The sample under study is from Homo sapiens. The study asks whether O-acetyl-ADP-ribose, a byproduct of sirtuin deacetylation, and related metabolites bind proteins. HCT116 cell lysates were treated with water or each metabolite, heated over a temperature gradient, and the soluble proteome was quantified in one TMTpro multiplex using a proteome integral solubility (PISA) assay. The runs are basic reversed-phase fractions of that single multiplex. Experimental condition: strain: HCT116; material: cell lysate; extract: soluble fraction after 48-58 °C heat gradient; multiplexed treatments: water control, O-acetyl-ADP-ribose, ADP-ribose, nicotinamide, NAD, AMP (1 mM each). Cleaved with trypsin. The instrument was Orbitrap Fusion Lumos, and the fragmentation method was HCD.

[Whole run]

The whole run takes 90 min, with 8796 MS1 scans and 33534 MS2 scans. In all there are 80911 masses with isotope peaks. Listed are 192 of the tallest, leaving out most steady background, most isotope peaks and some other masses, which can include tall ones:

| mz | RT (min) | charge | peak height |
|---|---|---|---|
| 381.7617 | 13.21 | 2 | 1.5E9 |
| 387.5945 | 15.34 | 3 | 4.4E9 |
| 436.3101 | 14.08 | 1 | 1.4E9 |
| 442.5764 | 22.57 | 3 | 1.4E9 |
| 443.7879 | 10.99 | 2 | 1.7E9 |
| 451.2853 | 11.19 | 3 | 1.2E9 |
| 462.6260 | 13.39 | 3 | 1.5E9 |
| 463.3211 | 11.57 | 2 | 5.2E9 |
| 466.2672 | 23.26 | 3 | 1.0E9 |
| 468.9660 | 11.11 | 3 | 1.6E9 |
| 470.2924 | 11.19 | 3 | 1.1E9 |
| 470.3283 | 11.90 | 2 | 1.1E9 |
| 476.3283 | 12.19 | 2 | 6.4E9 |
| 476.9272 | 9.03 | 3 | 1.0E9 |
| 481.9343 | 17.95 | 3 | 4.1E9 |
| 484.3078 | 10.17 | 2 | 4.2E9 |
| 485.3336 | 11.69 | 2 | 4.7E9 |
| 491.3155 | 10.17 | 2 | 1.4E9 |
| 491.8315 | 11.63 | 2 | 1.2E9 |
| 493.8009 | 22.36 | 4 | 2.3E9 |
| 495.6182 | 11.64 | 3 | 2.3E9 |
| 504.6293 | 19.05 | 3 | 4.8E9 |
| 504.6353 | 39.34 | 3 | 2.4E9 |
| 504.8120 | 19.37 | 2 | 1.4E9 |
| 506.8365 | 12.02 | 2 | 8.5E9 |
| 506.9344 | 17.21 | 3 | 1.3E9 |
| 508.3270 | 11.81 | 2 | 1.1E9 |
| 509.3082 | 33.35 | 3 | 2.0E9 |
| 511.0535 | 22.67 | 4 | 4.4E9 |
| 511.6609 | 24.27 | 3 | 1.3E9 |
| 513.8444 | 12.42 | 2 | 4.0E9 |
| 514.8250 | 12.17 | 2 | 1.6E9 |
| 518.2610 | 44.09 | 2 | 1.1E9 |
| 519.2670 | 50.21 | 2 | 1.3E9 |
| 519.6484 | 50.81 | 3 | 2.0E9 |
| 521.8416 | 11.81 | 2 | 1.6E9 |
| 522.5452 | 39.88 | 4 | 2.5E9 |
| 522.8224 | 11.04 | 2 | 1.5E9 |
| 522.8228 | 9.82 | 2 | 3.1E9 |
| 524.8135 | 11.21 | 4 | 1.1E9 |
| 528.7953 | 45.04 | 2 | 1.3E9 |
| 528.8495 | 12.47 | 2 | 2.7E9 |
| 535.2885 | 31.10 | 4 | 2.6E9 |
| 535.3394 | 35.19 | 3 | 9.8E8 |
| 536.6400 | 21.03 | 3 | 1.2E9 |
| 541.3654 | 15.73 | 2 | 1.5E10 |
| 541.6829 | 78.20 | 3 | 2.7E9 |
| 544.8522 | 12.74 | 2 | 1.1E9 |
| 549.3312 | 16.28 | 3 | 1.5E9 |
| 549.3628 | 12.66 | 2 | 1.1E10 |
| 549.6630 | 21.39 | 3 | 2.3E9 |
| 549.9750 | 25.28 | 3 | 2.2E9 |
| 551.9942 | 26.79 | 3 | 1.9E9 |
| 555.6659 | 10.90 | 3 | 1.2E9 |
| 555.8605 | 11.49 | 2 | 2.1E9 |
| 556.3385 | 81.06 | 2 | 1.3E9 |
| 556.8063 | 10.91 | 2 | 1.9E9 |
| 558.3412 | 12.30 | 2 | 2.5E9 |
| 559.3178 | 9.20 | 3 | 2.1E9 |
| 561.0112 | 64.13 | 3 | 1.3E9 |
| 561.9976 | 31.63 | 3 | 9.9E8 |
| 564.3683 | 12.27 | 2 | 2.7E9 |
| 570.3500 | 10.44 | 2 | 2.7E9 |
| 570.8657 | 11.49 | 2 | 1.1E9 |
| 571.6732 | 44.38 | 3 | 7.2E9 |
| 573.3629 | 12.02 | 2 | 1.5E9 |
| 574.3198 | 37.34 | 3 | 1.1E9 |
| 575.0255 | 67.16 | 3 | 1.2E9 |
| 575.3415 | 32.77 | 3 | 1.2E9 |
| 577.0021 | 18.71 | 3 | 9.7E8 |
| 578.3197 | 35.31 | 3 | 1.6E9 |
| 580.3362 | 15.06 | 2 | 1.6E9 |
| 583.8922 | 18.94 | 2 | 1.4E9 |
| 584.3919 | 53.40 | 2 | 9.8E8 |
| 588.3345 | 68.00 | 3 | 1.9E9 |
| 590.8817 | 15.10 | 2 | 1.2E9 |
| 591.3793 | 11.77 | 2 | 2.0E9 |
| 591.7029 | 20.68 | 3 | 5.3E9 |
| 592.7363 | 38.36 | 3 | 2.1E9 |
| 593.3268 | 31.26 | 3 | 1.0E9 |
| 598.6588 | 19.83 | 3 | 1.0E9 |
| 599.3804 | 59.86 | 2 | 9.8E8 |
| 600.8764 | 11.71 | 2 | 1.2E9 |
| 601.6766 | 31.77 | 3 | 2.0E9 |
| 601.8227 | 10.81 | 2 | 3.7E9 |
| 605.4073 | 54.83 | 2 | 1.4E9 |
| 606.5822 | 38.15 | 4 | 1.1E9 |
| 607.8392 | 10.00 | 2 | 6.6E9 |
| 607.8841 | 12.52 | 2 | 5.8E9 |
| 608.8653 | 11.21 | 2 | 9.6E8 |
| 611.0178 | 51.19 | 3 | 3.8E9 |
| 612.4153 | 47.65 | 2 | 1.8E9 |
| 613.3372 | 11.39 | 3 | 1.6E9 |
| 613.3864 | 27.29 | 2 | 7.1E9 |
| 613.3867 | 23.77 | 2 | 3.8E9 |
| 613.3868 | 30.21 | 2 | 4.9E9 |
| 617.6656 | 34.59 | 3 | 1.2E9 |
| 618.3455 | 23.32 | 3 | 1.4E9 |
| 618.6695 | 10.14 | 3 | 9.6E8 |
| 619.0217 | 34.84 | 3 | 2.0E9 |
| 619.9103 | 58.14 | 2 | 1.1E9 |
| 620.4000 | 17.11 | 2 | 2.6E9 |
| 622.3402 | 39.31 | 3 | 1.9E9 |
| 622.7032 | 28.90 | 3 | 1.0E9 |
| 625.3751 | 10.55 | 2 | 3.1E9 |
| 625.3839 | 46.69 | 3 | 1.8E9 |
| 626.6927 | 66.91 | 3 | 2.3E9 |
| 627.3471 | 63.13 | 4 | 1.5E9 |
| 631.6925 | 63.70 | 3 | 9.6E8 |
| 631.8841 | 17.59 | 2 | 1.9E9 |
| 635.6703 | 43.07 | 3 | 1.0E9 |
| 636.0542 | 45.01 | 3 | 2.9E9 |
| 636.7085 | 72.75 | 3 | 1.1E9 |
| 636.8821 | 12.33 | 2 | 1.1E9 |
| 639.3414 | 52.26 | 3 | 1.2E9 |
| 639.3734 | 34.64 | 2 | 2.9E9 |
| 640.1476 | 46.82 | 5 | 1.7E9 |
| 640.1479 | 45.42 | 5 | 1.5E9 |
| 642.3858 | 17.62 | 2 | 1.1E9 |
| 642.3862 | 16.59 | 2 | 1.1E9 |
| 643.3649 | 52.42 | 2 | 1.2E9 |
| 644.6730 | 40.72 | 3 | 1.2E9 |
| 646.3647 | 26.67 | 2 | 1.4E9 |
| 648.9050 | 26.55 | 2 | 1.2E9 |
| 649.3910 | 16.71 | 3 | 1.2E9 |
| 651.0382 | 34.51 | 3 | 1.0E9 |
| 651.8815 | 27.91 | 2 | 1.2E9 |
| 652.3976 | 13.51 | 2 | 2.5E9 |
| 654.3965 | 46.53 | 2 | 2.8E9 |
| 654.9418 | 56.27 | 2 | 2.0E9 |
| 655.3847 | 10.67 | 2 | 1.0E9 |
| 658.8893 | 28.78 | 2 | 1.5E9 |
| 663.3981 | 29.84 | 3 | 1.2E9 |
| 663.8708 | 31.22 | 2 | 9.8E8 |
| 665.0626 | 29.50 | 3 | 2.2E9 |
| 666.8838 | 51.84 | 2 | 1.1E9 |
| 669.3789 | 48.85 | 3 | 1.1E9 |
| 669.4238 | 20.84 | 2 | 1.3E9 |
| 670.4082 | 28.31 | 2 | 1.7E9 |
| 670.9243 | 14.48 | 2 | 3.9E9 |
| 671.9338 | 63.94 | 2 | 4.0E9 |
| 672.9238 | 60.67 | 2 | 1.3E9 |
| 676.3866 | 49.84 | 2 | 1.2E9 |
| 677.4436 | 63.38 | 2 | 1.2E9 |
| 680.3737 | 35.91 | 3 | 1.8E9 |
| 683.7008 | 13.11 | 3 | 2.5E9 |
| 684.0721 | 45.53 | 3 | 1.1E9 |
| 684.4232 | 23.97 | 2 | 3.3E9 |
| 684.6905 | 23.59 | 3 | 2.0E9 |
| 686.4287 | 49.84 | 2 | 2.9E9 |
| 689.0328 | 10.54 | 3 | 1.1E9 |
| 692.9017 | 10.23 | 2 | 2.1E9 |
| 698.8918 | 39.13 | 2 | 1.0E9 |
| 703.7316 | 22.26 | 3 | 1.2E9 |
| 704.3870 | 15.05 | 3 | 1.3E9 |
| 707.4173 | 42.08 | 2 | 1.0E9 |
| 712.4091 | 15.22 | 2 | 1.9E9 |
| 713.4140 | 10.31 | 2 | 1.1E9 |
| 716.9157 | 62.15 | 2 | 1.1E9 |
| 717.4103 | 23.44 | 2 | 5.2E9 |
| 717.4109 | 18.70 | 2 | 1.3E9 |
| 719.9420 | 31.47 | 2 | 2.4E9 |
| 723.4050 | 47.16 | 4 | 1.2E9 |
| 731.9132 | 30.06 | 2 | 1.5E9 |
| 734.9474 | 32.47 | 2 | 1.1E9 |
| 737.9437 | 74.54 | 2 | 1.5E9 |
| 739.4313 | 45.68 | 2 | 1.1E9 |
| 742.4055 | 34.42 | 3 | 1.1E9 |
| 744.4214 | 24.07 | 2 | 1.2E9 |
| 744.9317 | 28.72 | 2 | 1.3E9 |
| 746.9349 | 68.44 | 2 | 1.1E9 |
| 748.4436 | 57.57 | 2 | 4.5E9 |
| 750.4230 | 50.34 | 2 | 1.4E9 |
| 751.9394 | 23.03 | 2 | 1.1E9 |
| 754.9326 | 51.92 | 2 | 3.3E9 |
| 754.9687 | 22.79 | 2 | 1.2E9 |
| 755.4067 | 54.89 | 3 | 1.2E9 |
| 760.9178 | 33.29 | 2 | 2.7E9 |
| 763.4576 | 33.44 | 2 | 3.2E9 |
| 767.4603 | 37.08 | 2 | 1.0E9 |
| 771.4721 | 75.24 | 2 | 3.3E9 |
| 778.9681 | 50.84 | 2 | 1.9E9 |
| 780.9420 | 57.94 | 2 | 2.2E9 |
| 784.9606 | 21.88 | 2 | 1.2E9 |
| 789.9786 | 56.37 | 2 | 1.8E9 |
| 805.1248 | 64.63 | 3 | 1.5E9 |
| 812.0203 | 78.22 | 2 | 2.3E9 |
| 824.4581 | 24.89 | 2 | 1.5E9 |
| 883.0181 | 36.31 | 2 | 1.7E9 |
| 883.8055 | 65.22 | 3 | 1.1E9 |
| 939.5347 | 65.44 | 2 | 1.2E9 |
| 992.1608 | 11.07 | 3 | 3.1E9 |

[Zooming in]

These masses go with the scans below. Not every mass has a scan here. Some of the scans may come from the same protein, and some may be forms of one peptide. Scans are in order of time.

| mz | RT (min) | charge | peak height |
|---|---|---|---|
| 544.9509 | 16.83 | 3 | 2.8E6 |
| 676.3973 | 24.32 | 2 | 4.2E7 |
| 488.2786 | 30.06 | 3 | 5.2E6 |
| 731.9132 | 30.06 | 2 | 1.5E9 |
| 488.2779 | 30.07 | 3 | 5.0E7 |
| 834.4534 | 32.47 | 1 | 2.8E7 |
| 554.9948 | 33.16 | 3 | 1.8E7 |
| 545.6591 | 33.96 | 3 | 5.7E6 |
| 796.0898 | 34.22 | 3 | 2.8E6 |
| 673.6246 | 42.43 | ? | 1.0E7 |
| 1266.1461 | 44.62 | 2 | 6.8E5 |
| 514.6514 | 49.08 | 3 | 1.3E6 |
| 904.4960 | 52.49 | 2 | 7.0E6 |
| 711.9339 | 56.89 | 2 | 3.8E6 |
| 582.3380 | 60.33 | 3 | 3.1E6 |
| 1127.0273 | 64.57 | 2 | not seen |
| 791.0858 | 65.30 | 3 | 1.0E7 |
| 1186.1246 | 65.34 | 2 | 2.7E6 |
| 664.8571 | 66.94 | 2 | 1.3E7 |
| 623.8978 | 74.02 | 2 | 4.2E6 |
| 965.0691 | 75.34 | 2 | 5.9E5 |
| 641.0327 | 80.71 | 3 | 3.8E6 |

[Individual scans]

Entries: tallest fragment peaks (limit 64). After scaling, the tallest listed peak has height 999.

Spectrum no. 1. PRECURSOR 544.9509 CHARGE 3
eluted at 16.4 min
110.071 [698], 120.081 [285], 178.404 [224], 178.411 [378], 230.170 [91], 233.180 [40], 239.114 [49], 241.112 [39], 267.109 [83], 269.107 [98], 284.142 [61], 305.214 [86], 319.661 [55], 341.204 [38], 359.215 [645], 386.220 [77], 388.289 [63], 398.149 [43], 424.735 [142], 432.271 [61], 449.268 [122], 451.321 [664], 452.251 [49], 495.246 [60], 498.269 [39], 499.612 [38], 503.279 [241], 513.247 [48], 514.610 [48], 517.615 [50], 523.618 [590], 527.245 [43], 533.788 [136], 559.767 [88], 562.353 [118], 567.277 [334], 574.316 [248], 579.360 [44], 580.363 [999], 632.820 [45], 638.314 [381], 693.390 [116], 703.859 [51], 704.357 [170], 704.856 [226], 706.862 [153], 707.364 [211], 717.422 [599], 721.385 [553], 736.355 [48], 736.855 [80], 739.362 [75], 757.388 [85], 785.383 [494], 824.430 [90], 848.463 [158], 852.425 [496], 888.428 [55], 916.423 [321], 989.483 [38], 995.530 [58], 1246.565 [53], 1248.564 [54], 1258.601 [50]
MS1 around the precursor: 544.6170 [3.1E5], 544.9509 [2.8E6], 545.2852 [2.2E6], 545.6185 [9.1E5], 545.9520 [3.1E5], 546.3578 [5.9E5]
Proposed peptide: [TMTpro]-M[Oxidation]DAFMHEK[TMTpro]
Match confidence: 99%
Peak labels:
- Imm-H, 110.071
- Imm-F, 120.081
- internal HE-CO, 239.114
- internal MH-CO, 241.112
- internal HE, 267.109
- internal MH, 269.107
- whole tag, 305.214
- y3^2+, 359.215
- internal MHE, 398.149
- y4^2+, 424.735
- y1, 451.321
- b1, 452.251
- y5^2+, 498.269
- b2-CH4SO, 503.279
- precursor-CH4SO^3+, 523.618
- b6^2+, 527.245
- y6^2+, 533.788
- y2-H2O, 562.353
- b2, 567.277
- b3-CH4SO, 574.316
- y2, 580.363
- b3, 638.314
- y3, 717.422
- b4-CH4SO, 721.385
- a4, 757.388
- b4, 785.383
- y4, 848.463
- b5-CH4SO, 852.425
- a5, 888.428
- b5, 916.423
- b6-CH4SO, 989.483
- y5, 995.530

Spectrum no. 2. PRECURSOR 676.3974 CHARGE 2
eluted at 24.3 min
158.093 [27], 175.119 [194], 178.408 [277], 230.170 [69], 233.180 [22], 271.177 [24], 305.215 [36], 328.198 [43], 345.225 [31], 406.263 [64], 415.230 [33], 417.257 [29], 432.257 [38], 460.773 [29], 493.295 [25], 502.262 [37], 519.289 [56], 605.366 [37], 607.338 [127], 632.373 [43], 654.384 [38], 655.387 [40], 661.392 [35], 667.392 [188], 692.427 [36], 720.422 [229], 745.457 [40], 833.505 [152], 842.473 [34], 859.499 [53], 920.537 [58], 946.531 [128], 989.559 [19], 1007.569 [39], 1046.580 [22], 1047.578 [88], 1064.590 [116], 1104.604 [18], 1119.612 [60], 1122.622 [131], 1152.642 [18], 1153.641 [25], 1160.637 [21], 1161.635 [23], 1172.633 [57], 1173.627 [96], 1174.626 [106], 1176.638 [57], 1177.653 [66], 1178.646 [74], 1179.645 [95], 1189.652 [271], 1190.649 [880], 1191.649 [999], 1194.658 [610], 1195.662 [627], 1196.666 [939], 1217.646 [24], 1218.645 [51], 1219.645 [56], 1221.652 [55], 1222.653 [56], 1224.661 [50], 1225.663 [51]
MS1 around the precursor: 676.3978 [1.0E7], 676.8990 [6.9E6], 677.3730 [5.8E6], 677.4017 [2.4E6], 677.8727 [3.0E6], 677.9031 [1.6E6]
Proposed peptide: [TMTpro]-TSNLISSGIR
Match confidence: 99%
Peak labels:
- y1-NH3, 158.093
- y1, 175.119
- y2-NH3, 271.177
- whole tag, 305.215
- y3-NH3, 328.198
- y3, 345.225
- b1, 406.263
- y4-NH3, 415.230
- y4, 432.257
- b2, 493.295
- y5-NH3, 502.262
- y5, 519.289
- b3, 607.338
- y6, 632.373
- precursor-H2O^2+, 667.392
- a4, 692.427
- b4, 720.422
- y7, 745.457
- b5, 833.505
- y8-NH3, 842.473
- y8, 859.499
- b6, 920.537
- y9, 946.531
- b7-H2O, 989.559
- b7, 1007.569
- b8-H2O, 1046.580
- b8, 1064.590

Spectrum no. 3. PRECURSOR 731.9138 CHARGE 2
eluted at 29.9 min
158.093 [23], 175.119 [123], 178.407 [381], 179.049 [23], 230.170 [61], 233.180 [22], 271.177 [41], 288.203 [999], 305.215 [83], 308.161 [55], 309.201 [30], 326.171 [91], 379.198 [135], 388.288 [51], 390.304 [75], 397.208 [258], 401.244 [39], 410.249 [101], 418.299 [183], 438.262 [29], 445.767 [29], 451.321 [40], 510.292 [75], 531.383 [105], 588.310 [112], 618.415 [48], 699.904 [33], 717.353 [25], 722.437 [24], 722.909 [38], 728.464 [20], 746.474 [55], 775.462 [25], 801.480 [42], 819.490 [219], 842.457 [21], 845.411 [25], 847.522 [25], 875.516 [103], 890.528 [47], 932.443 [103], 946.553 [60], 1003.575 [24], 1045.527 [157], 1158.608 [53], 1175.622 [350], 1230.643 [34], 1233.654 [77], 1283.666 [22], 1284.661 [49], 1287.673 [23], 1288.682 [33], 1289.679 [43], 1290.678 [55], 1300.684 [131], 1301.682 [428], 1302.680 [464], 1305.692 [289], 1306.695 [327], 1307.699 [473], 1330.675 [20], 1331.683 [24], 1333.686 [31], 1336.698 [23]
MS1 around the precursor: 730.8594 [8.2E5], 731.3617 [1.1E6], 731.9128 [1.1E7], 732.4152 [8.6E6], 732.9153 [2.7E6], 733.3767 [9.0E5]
Proposed peptide: [TMTpro]-LLSQEAGGDLR
Match confidence: 99%
Peak labels:
- y1-NH3, 158.093
- y1, 175.119
- y2-NH3, 271.177
- y2, 288.203
- whole tag, 305.215
- a1, 390.304
- b1, 418.299
- b2, 531.383
- y6, 588.310
- b3, 618.415
- y7, 717.353
- precursor-H2O^2+, 722.909
- b4-H2O, 728.464
- b4, 746.474
- y8, 845.411
- a5, 847.522
- b5, 875.516
- y9, 932.443
- b6, 946.553
- b7, 1003.575
- y10, 1045.527
- b9, 1175.622

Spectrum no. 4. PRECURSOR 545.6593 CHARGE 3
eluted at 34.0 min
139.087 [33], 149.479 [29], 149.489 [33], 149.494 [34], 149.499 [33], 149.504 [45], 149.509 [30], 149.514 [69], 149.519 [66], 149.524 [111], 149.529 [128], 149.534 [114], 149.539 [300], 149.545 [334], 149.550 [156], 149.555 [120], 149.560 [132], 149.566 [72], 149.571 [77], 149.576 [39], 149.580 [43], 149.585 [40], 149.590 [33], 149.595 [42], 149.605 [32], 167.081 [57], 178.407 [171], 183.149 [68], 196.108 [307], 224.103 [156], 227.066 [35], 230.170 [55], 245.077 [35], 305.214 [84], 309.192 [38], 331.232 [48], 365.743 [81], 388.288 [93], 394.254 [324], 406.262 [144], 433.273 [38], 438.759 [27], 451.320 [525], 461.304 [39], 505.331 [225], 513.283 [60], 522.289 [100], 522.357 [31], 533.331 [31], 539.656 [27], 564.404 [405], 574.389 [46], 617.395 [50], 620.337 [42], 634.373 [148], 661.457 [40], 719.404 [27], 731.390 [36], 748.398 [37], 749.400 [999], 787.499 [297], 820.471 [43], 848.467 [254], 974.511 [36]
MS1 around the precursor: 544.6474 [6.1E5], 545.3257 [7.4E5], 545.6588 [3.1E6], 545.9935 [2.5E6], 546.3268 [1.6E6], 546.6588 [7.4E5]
Proposed peptide: [TMTpro]-TVEDVGS[Dehydrated]PLK[TMTpro]
Match confidence: 90%
Peak labels:
- internal S[Dehydrated]P-CO, 139.087
- internal S[Dehydrated]P, 167.081
- internal GS[Dehydrated]P, 224.103
- internal ED-H2O, 227.066
- internal ED, 245.077
- whole tag, 305.214
- y3^2+, 331.232
- y4^2+, 365.743
- y5^2+, 394.254
- b1, 406.262
- y1, 451.320
- b2, 505.331
- precursor-H2O^3+, 539.656
- y2, 564.404
- b3, 634.373
- y3, 661.457
- b4-H2O, 731.390
- b4, 749.400
- y5, 787.499
- a5, 820.471
- b5, 848.467
- b7, 974.511

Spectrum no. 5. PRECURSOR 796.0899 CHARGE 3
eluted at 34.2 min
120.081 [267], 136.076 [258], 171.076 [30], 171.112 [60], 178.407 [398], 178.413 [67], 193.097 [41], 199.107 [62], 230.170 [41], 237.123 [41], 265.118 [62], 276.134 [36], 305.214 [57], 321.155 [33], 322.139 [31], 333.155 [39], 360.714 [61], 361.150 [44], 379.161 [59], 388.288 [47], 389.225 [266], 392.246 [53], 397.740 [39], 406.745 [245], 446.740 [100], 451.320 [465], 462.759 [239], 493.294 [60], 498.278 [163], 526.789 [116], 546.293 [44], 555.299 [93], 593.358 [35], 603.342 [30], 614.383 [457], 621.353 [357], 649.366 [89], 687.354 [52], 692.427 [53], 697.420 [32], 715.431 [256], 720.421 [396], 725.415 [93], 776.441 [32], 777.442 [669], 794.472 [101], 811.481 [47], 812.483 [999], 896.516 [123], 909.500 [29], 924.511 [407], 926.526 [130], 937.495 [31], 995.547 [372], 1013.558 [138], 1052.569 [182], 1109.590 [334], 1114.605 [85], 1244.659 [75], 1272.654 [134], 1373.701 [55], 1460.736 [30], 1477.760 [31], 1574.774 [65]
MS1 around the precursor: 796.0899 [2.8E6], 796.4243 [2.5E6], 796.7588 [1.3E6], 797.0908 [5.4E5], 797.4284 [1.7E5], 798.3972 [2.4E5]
Proposed peptide: [TMTpro]-STQVGFAGGYTSNPTYK[TMTpro]
Match confidence: 99%
Peak labels:
- Imm-F, 120.081
- Imm-Y, 136.076
- internal PT-CO, 171.112
- internal PT, 199.107
- internal YT-CO, 237.123
- internal YT, 265.118
- internal GFA, 276.134
- whole tag, 305.214
- internal GYT, 322.139
- internal GFAG, 333.155
- internal GGYT, 379.161
- b1, 392.246
- y4-H2O^2+, 397.740
- y4^2+, 406.745
- y1, 451.320
- b2, 493.294
- y6-H2O^2+, 498.278
- a3, 593.358
- b3-H2O, 603.342
- y2, 614.383
- b3, 621.353
- y10-H2O^2+, 687.354
- a4, 692.427
- y3-H2O, 697.420
- y3, 715.431
- b4, 720.421
- b5, 777.442
- y4-H2O, 794.472
- y4, 812.483
- a6, 896.516
- y5-NH3, 909.500
- b6, 924.511
- y5, 926.526
- b7, 995.547
- y6, 1013.558
- b8, 1052.569
- b9, 1109.590
- y7, 1114.605
- a10, 1244.659
- b10, 1272.654
- b11, 1373.701
- b12, 1460.736
- b13, 1574.774

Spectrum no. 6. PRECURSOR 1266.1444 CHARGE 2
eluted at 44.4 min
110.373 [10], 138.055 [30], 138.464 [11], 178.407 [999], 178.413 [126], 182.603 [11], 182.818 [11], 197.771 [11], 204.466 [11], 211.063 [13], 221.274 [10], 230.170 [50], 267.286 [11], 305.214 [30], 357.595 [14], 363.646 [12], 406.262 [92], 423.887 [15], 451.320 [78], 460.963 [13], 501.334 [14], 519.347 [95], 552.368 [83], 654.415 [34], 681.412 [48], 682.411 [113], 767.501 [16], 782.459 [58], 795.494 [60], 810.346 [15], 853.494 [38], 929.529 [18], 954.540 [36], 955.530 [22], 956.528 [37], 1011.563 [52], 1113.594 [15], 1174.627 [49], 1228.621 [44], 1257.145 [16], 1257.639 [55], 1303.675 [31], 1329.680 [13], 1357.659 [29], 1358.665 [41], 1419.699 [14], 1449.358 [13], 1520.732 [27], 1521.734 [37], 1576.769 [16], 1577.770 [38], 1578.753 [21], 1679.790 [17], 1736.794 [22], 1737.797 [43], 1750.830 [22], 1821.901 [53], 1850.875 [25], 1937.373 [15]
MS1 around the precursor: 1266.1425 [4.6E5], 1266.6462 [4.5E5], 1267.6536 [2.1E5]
Proposed peptide: [TMTpro]-TLYLC[Carbamidomethyl]GTDEYGTATETK[TMTpro]
Match confidence: 99%
Peak labels:
- whole tag, 305.214
- b1, 406.262
- y1, 451.320
- b2-H2O, 501.334
- b2, 519.347
- y2, 552.368
- a3, 654.415
- y3, 681.412
- b3, 682.411
- a4, 767.501
- y4, 782.459
- b4, 795.494
- y5, 853.494
- y6, 954.540
- b5, 955.530
- y7, 1011.563
- b7, 1113.594
- y8, 1174.627
- b8, 1228.621
- precursor-H2O^2+, 1257.145
- precursor-NH3^2+, 1257.639
- y9, 1303.675
- b9, 1357.659
- b9 isotope, 1358.665
- b10, 1520.732
- b10 isotope, 1521.734
- y12, 1576.769
- y13, 1736.794
- y13 isotope, 1737.797
- b14, 1850.875

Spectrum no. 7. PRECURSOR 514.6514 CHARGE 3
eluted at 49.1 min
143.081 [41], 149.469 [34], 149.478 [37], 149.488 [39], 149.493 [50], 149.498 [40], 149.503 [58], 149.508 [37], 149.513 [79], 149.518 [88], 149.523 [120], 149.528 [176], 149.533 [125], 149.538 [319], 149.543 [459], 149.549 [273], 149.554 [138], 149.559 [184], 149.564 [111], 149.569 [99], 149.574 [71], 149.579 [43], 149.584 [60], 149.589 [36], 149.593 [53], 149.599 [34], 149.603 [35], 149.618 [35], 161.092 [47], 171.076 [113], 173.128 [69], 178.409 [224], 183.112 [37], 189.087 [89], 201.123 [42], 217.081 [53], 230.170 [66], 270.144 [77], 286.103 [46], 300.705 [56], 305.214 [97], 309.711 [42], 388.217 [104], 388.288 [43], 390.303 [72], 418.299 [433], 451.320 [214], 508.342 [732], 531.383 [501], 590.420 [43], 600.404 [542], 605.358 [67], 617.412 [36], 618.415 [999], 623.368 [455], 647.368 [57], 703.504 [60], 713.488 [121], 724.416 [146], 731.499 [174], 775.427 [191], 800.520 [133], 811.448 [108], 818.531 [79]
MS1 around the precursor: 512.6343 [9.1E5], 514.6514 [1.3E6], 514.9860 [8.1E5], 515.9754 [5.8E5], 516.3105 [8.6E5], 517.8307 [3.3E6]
Proposed peptide: [TMTpro]-TVLISSEGK[TMTpro]
Match confidence: 95%
Peak labels:
- whole tag, 305.214
- y1, 451.320
- y2, 508.342
- a3, 590.420
- b3-H2O, 600.404
- b3, 618.415
- a4, 703.504
- b4-H2O, 713.488
- y4, 724.416
- b4, 731.499
- b5-H2O, 800.520
- y5, 811.448
- b5, 818.531

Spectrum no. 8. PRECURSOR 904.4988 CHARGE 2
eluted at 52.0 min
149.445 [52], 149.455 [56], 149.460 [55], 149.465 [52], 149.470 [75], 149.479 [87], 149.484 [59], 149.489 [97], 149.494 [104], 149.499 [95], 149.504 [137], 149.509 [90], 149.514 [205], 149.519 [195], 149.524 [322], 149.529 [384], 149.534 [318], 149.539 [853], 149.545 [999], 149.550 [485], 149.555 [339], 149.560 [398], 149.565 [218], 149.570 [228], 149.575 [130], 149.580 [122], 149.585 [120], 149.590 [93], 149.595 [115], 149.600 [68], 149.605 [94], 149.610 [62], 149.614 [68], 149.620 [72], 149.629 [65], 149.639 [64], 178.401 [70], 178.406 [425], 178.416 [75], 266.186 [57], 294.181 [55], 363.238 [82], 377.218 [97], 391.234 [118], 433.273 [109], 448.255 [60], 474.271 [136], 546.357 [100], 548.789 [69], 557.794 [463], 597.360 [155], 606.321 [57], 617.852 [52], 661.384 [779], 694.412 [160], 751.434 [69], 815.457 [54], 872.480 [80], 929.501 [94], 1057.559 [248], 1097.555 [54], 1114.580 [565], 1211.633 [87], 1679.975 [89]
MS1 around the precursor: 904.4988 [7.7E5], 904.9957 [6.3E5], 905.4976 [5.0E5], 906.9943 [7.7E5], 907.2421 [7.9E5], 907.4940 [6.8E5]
Proposed peptide: [TMTpro]-QLDPGGGQGPPPVTLA
Match confidence: 99%
Peak labels:
- internal PPV, 294.181
- internal PPPV, 391.234
- b1, 433.273
- b2, 546.357
- y6, 597.360
- b3, 661.384
- y7, 694.412
- y8, 751.434
- b5, 815.457
- b6, 872.480
- b7, 929.501
- b8, 1057.559
- b9-NH3, 1097.555
- b9, 1114.580
- b10, 1211.633

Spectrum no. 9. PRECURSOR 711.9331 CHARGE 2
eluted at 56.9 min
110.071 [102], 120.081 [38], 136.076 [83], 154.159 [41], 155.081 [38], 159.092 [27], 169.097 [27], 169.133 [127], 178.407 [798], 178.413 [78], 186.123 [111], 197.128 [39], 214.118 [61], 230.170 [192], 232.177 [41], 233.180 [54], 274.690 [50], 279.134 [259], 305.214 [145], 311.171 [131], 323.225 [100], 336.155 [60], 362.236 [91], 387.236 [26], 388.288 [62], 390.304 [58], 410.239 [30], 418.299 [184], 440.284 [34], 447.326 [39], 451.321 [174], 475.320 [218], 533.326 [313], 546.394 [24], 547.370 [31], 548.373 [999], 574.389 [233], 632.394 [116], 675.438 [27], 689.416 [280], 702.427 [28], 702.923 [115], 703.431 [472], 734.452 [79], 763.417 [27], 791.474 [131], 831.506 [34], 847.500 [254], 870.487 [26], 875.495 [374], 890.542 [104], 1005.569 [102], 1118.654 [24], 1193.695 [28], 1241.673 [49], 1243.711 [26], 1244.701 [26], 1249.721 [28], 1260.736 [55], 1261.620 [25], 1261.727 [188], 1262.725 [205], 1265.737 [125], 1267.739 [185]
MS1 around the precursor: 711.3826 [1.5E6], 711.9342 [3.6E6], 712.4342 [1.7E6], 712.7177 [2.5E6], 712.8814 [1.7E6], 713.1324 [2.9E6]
Proposed peptide: [TMTpro]-LDVGWPK[TMTpro]
Match confidence: 99%
Peak labels:
- Imm-W, 159.092
- whole tag, 305.214
- a1, 390.304
- b1, 418.299
- y1, 451.321
- b2, 533.326
- y2, 548.373
- b3, 632.394
- b4, 689.416
- precursor-H2O^2+, 702.923
- y3, 734.452
- y4, 791.474
- a5, 847.500
- b5, 875.495
- y5, 890.542
- y6, 1005.569

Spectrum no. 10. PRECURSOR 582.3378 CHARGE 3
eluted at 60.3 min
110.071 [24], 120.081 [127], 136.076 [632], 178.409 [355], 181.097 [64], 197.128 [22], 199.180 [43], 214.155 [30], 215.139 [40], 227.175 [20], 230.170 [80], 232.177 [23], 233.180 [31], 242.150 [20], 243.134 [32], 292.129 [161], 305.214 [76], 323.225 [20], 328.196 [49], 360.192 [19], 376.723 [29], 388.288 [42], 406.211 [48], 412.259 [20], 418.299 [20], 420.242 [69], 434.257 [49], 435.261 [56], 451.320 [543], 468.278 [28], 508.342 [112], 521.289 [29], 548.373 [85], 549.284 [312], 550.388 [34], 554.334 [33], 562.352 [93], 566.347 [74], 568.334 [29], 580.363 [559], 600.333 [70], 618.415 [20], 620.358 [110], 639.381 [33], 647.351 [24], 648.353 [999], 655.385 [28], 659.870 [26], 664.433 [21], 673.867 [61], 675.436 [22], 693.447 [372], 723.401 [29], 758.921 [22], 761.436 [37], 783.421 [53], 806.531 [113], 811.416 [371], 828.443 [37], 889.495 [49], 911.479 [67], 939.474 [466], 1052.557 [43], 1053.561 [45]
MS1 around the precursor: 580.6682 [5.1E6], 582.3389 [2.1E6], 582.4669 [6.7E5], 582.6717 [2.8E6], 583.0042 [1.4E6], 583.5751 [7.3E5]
Proposed peptide: [TMTpro]-DEVYQILEK[TMTpro]
Match confidence: 99%
Peak labels:
- Imm-Y, 136.076
- internal IL-CO, 199.180
- internal QI-CO, 214.155
- internal LE-CO, 215.139
- internal IL, 227.175
- internal QI, 242.150
- internal LE, 243.134
- internal YQ, 292.129
- whole tag, 305.214
- b1, 420.242
- y1, 451.320
- a2, 521.289
- b2, 549.284
- y2-H2O, 562.352
- y2, 580.363
- a3, 620.358
- b3, 648.353
- y3-H2O, 675.436
- y3, 693.447
- a4, 783.421
- y4, 806.531
- b4, 811.416
- a5, 911.479
- b5, 939.474
- b6, 1052.557
- b6 isotope, 1053.561

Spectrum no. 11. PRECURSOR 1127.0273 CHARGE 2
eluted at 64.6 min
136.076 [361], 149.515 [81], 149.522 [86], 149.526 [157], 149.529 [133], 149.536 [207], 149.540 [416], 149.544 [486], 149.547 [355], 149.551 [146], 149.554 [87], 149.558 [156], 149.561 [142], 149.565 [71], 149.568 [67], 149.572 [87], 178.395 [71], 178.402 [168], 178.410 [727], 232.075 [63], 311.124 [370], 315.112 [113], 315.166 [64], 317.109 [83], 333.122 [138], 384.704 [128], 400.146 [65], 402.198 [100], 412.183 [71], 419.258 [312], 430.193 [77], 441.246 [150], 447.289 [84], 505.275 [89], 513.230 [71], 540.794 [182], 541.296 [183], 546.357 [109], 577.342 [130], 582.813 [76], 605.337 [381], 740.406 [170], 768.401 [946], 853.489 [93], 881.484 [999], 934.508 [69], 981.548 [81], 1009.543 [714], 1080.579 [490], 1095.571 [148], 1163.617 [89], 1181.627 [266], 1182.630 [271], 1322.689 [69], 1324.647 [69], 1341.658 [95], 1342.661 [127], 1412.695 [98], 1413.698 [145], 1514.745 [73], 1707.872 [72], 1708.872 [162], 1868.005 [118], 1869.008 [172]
Proposed peptide: [TMTpro]-NWYIQATC[Carbamidomethyl]ATSGDGLYE
Match confidence: 99%
Peak labels:
- Imm-Y, 136.076
- internal C[Carbamidomethyl]A, 232.075
- y2, 311.124
- internal ATC[Carbamidomethyl]-H2O, 315.112
- internal SGDG, 317.109
- internal ATC[Carbamidomethyl], 333.122
- b1, 419.258
- a2, 577.342
- b2, 605.337
- a3, 740.406
- b3, 768.401
- a4, 853.489
- b4, 881.484
- a5, 981.548
- b5, 1009.543
- b6, 1080.579
- b7-H2O, 1163.617
- b7, 1181.627
- b7 isotope, 1182.630
- b8, 1341.658
- b8 isotope, 1342.661
- b9, 1412.695
- b9 isotope, 1413.698

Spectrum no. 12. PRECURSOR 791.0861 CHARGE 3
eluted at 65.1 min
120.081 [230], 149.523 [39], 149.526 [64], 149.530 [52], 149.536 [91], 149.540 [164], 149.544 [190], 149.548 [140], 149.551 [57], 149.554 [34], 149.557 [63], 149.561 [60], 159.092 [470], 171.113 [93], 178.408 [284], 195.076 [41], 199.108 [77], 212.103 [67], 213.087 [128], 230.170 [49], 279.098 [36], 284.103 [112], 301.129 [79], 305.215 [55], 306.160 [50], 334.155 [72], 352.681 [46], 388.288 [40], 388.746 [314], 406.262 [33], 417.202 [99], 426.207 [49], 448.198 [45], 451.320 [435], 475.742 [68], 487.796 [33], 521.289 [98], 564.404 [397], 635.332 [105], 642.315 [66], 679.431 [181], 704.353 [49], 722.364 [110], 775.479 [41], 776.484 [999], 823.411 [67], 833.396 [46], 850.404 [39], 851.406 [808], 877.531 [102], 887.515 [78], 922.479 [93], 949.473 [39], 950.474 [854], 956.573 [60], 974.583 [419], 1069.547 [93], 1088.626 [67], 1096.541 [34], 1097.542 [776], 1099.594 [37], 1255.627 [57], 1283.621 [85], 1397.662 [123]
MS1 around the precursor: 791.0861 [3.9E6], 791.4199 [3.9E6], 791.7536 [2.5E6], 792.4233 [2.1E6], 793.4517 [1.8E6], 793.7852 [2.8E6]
Proposed peptide: [TMTpro]-TDNSEVFWNPTPDIK[TMTpro]
Match confidence: 99%
Peak labels:
- Imm-F, 120.081
- Imm-W, 159.092
- internal PT-CO, 171.113
- internal PT, 199.108
- internal NP, 212.103
- internal PD, 213.087
- internal WN, 301.129
- whole tag, 305.215
- internal FW-CO, 306.160
- internal FW, 334.155
- y4^2+, 388.746
- b1, 406.262
- internal FWN, 448.198
- y1, 451.320
- y6^2+, 487.796
- b2, 521.289
- y2, 564.404
- b3, 635.332
- y3, 679.431
- b4-H2O, 704.353
- b4, 722.364
- y4, 776.484
- a5, 823.411
- b5-H2O, 833.396
- b5, 851.406
- y5, 877.531
- a6, 922.479
- b6, 950.474
- y6-H2O, 956.573
- y6, 974.583
- a7, 1069.547
- y7, 1088.626
- b7, 1097.542
- a8, 1255.627
- b8, 1283.621
- b9, 1397.662

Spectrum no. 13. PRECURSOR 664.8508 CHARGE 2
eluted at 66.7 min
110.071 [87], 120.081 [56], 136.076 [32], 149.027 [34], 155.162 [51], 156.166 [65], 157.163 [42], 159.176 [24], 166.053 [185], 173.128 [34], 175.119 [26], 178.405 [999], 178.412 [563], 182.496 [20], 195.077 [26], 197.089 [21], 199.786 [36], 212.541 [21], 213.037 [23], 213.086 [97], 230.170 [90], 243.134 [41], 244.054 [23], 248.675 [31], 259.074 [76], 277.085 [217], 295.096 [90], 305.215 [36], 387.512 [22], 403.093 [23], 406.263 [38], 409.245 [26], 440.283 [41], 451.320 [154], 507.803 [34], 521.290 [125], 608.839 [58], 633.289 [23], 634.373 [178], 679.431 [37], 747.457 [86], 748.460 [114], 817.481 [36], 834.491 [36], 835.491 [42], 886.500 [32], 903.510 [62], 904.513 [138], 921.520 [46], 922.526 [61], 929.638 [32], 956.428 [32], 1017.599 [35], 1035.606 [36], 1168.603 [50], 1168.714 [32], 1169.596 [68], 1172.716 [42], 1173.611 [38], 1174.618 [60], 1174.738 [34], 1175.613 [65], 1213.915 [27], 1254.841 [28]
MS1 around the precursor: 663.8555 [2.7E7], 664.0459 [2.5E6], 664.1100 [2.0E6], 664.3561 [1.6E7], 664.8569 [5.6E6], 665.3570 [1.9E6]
Proposed peptide: [TMTpro]-TDLLSSLEM[Oxidation]
Match confidence: 99%
Peak labels:
- y1, 166.053
- y2-H2O, 277.085
- y2, 295.096
- whole tag, 305.215
- b1, 406.263
- b2, 521.290
- b3, 634.373
- b4, 747.457
- b5, 834.491
- b6-H2O, 903.510
- b6, 921.520

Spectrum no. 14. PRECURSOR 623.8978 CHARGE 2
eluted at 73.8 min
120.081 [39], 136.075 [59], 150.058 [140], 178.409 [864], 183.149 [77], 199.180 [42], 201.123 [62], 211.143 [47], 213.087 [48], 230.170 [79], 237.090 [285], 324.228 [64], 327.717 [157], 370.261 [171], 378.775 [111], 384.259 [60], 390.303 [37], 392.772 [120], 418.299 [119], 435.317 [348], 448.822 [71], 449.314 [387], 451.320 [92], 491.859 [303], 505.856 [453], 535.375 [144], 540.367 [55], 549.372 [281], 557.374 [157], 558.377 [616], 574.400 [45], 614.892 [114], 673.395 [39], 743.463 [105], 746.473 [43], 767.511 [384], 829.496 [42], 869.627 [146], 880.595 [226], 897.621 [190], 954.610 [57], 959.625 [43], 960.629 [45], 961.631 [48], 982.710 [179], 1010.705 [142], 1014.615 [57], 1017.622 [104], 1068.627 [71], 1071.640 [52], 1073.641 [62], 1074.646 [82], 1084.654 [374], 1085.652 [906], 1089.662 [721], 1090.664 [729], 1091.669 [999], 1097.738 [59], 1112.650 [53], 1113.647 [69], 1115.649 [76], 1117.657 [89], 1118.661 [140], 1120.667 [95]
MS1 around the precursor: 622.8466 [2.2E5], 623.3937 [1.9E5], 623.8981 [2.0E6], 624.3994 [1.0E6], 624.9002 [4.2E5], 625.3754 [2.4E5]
Proposed peptide: [TMTpro]-LRPIIISM
Match confidence: 98%
Peak labels:
- y1, 150.058
- y2, 237.090
- internal PII, 324.228
- b4-NH3^2+, 384.259
- a1, 390.303
- b4^2+, 392.772
- b1, 418.299
- b5^2+, 449.314
- b6^2+, 505.856
- b7-H2O^2+, 540.367
- b7^2+, 549.372
- b2-NH3, 557.374
- b2, 574.400
- precursor-H2O^2+, 614.892
- y6, 673.395
- b4-NH3, 767.511
- y7, 829.496
- a5, 869.627
- b5-NH3, 880.595
- b5, 897.621
- a6, 982.710
- b6, 1010.705
- b7, 1097.738

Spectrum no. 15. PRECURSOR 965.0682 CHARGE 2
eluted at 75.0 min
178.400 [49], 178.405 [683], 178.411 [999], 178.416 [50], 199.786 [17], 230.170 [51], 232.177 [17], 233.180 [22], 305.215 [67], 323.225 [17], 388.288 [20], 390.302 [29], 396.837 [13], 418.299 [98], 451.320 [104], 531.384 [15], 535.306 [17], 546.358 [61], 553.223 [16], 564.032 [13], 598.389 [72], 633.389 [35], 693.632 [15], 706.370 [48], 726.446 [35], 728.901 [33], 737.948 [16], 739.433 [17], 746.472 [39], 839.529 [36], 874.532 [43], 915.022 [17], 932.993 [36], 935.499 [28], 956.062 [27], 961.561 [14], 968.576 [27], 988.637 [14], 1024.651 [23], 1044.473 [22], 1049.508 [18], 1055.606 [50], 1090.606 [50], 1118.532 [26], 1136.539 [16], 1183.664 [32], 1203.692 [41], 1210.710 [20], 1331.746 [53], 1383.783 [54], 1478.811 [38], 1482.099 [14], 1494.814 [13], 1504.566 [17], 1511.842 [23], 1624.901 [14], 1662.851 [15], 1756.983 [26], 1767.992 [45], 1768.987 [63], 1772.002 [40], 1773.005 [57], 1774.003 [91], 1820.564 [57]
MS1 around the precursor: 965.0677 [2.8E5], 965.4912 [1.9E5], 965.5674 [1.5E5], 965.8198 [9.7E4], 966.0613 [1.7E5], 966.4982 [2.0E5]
Proposed peptide: [TMTpro]-LQSLQSELQFK[TMTpro]
Match confidence: 99%
Peak labels:
- whole tag, 305.215
- a1, 390.302
- b1, 418.299
- y1, 451.320
- b2, 546.358
- y2, 598.389
- b3, 633.389
- y3, 726.446
- b4, 746.472
- y4, 839.529
- b5, 874.532
- precursor-H2O^2+, 956.062
- b6, 961.561
- y5, 968.576
- y6, 1055.606
- b7, 1090.606
- y7, 1183.664
- b8, 1203.692
- b9, 1331.746
- y9, 1383.783
- b10, 1478.811
- y10-NH3, 1494.814
- y10, 1511.842

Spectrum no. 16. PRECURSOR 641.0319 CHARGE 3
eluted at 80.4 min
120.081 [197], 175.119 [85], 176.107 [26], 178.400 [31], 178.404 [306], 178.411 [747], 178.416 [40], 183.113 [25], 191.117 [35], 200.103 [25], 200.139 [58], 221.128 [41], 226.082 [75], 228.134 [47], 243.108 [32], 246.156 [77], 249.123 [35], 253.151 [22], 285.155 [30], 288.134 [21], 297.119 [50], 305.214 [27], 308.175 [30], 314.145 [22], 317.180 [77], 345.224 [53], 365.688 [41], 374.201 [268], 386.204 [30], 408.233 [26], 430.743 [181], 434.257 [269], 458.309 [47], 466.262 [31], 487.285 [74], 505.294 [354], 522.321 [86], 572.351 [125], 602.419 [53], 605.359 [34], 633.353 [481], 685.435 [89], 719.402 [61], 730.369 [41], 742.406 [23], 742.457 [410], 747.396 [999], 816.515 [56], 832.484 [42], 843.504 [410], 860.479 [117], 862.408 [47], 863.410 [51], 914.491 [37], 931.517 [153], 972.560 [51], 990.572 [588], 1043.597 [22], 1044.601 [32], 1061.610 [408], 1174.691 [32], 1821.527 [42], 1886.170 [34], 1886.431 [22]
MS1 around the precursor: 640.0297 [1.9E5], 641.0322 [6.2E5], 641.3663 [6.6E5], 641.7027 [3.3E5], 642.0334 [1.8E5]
Proposed peptide: [TMTpro]-EAQNLAFTGLNLVAR
Match confidence: 99%
Peak labels:
- Imm-F, 120.081
- y1, 175.119
- internal AQ, 200.103
- internal NL-CO, 200.139
- internal FT-CO, 221.128
- internal NL, 228.134
- internal QN, 243.108
- y2, 246.156
- internal FT, 249.123
- internal GLN, 285.155
- whole tag, 305.214
- internal AQN, 314.145
- y3, 345.224
- internal TGLN, 386.204
- b1, 434.257
- y4, 458.309
- b2-H2O, 487.285
- b2, 505.294
- y5, 572.351
- a3, 605.359
- b3, 633.353
- y6, 685.435
- a4, 719.402
- b4-NH3, 730.369
- y7, 742.457
- b4, 747.396
- a5, 832.484
- y8, 843.504
- b5, 860.479
- b6-NH3, 914.491
- b6, 931.517
- y9-H2O, 972.560
- y9, 990.572
- y10-H2O, 1043.597
- y10, 1061.610
- y11, 1174.691

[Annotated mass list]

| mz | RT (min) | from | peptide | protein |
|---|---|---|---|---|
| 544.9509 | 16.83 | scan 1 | [TMTpro]-M[Oxidation]DAFMHEK[TMTpro] | DHPS |
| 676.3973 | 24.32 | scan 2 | [TMTpro]-TSNLISSGIR | DHPS |
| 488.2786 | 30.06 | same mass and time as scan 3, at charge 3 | [TMTpro]-LLSQEAGGDLR | ITGA3 |
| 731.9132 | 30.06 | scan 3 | [TMTpro]-LLSQEAGGDLR | ITGA3 |
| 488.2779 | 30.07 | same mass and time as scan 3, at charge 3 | [TMTpro]-LLSQEAGGDLR | ITGA3 |
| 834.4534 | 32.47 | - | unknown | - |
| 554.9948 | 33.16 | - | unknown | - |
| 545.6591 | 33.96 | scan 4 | [TMTpro]-TVEDVGS[Dehydrated]PLK[TMTpro] | ITGA3 |
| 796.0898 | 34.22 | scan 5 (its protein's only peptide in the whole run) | [TMTpro]-STQVGFAGGYTSNPTYK[TMTpro] | MSRA (rests on one peptide) |
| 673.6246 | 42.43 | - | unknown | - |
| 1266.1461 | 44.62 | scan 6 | [TMTpro]-TLYLC[Carbamidomethyl]GTDEYGTATETK[TMTpro] | MARS1 |
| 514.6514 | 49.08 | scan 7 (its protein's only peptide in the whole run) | [TMTpro]-TVLISSEGK[TMTpro] | TTN (rests on one peptide) |
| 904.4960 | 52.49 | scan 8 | [TMTpro]-QLDPGGGQGPPPVTLA | ITGA3 |
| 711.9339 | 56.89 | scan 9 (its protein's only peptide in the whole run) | [TMTpro]-LDVGWPK[TMTpro] | NHLRC3 (rests on one peptide) |
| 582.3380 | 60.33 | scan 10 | [TMTpro]-DEVYQILEK[TMTpro] | KIF11 |
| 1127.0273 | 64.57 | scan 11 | [TMTpro]-NWYIQATC[Carbamidomethyl]ATSGDGLYE | ARF1 (or a close relative) |
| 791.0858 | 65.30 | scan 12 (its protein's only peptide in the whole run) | [TMTpro]-TDNSEVFWNPTPDIK[TMTpro] | OSBPL8 (rests on one peptide) |
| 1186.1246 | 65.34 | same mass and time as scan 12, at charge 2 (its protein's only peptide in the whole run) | [TMTpro]-TDNSEVFWNPTPDIK[TMTpro] | OSBPL8 (rests on one peptide) |
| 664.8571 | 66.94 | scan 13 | [TMTpro]-TDLLSSLEM[Oxidation] | KIF11 |
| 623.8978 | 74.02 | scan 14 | [TMTpro]-LRPIIISM | ITGA3 |
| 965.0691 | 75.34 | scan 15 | [TMTpro]-LQSLQSELQFK[TMTpro] | ATRIP |
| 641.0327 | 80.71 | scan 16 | [TMTpro]-EAQNLAFTGLNLVAR | ATRIP |

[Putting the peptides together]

- Scans 1 and 2: 2 peptides of Deoxyhypusine synthase (DHPS, P49366). These scans cover residues 104-113 and 359-366 of its 369 residues.
- Scans 3, 4, 8 and 14: 4 peptides of Integrin alpha-3 (ITGA3, P26006). These scans cover residues 283-293, 565-572, 787-796 and 876-891 of its 1051 residues.
- Scans 10 and 13: 2 peptides of Kinesin-like protein KIF11 (KIF11, P52732). These scans cover residues 208-216 and 630-638 of its 1056 residues.
- Scans 15 and 16: 2 peptides of ATR-interacting protein (ATRIP, Q8WXE1). These scans cover residues 185-195 and 377-391 of its 791 residues.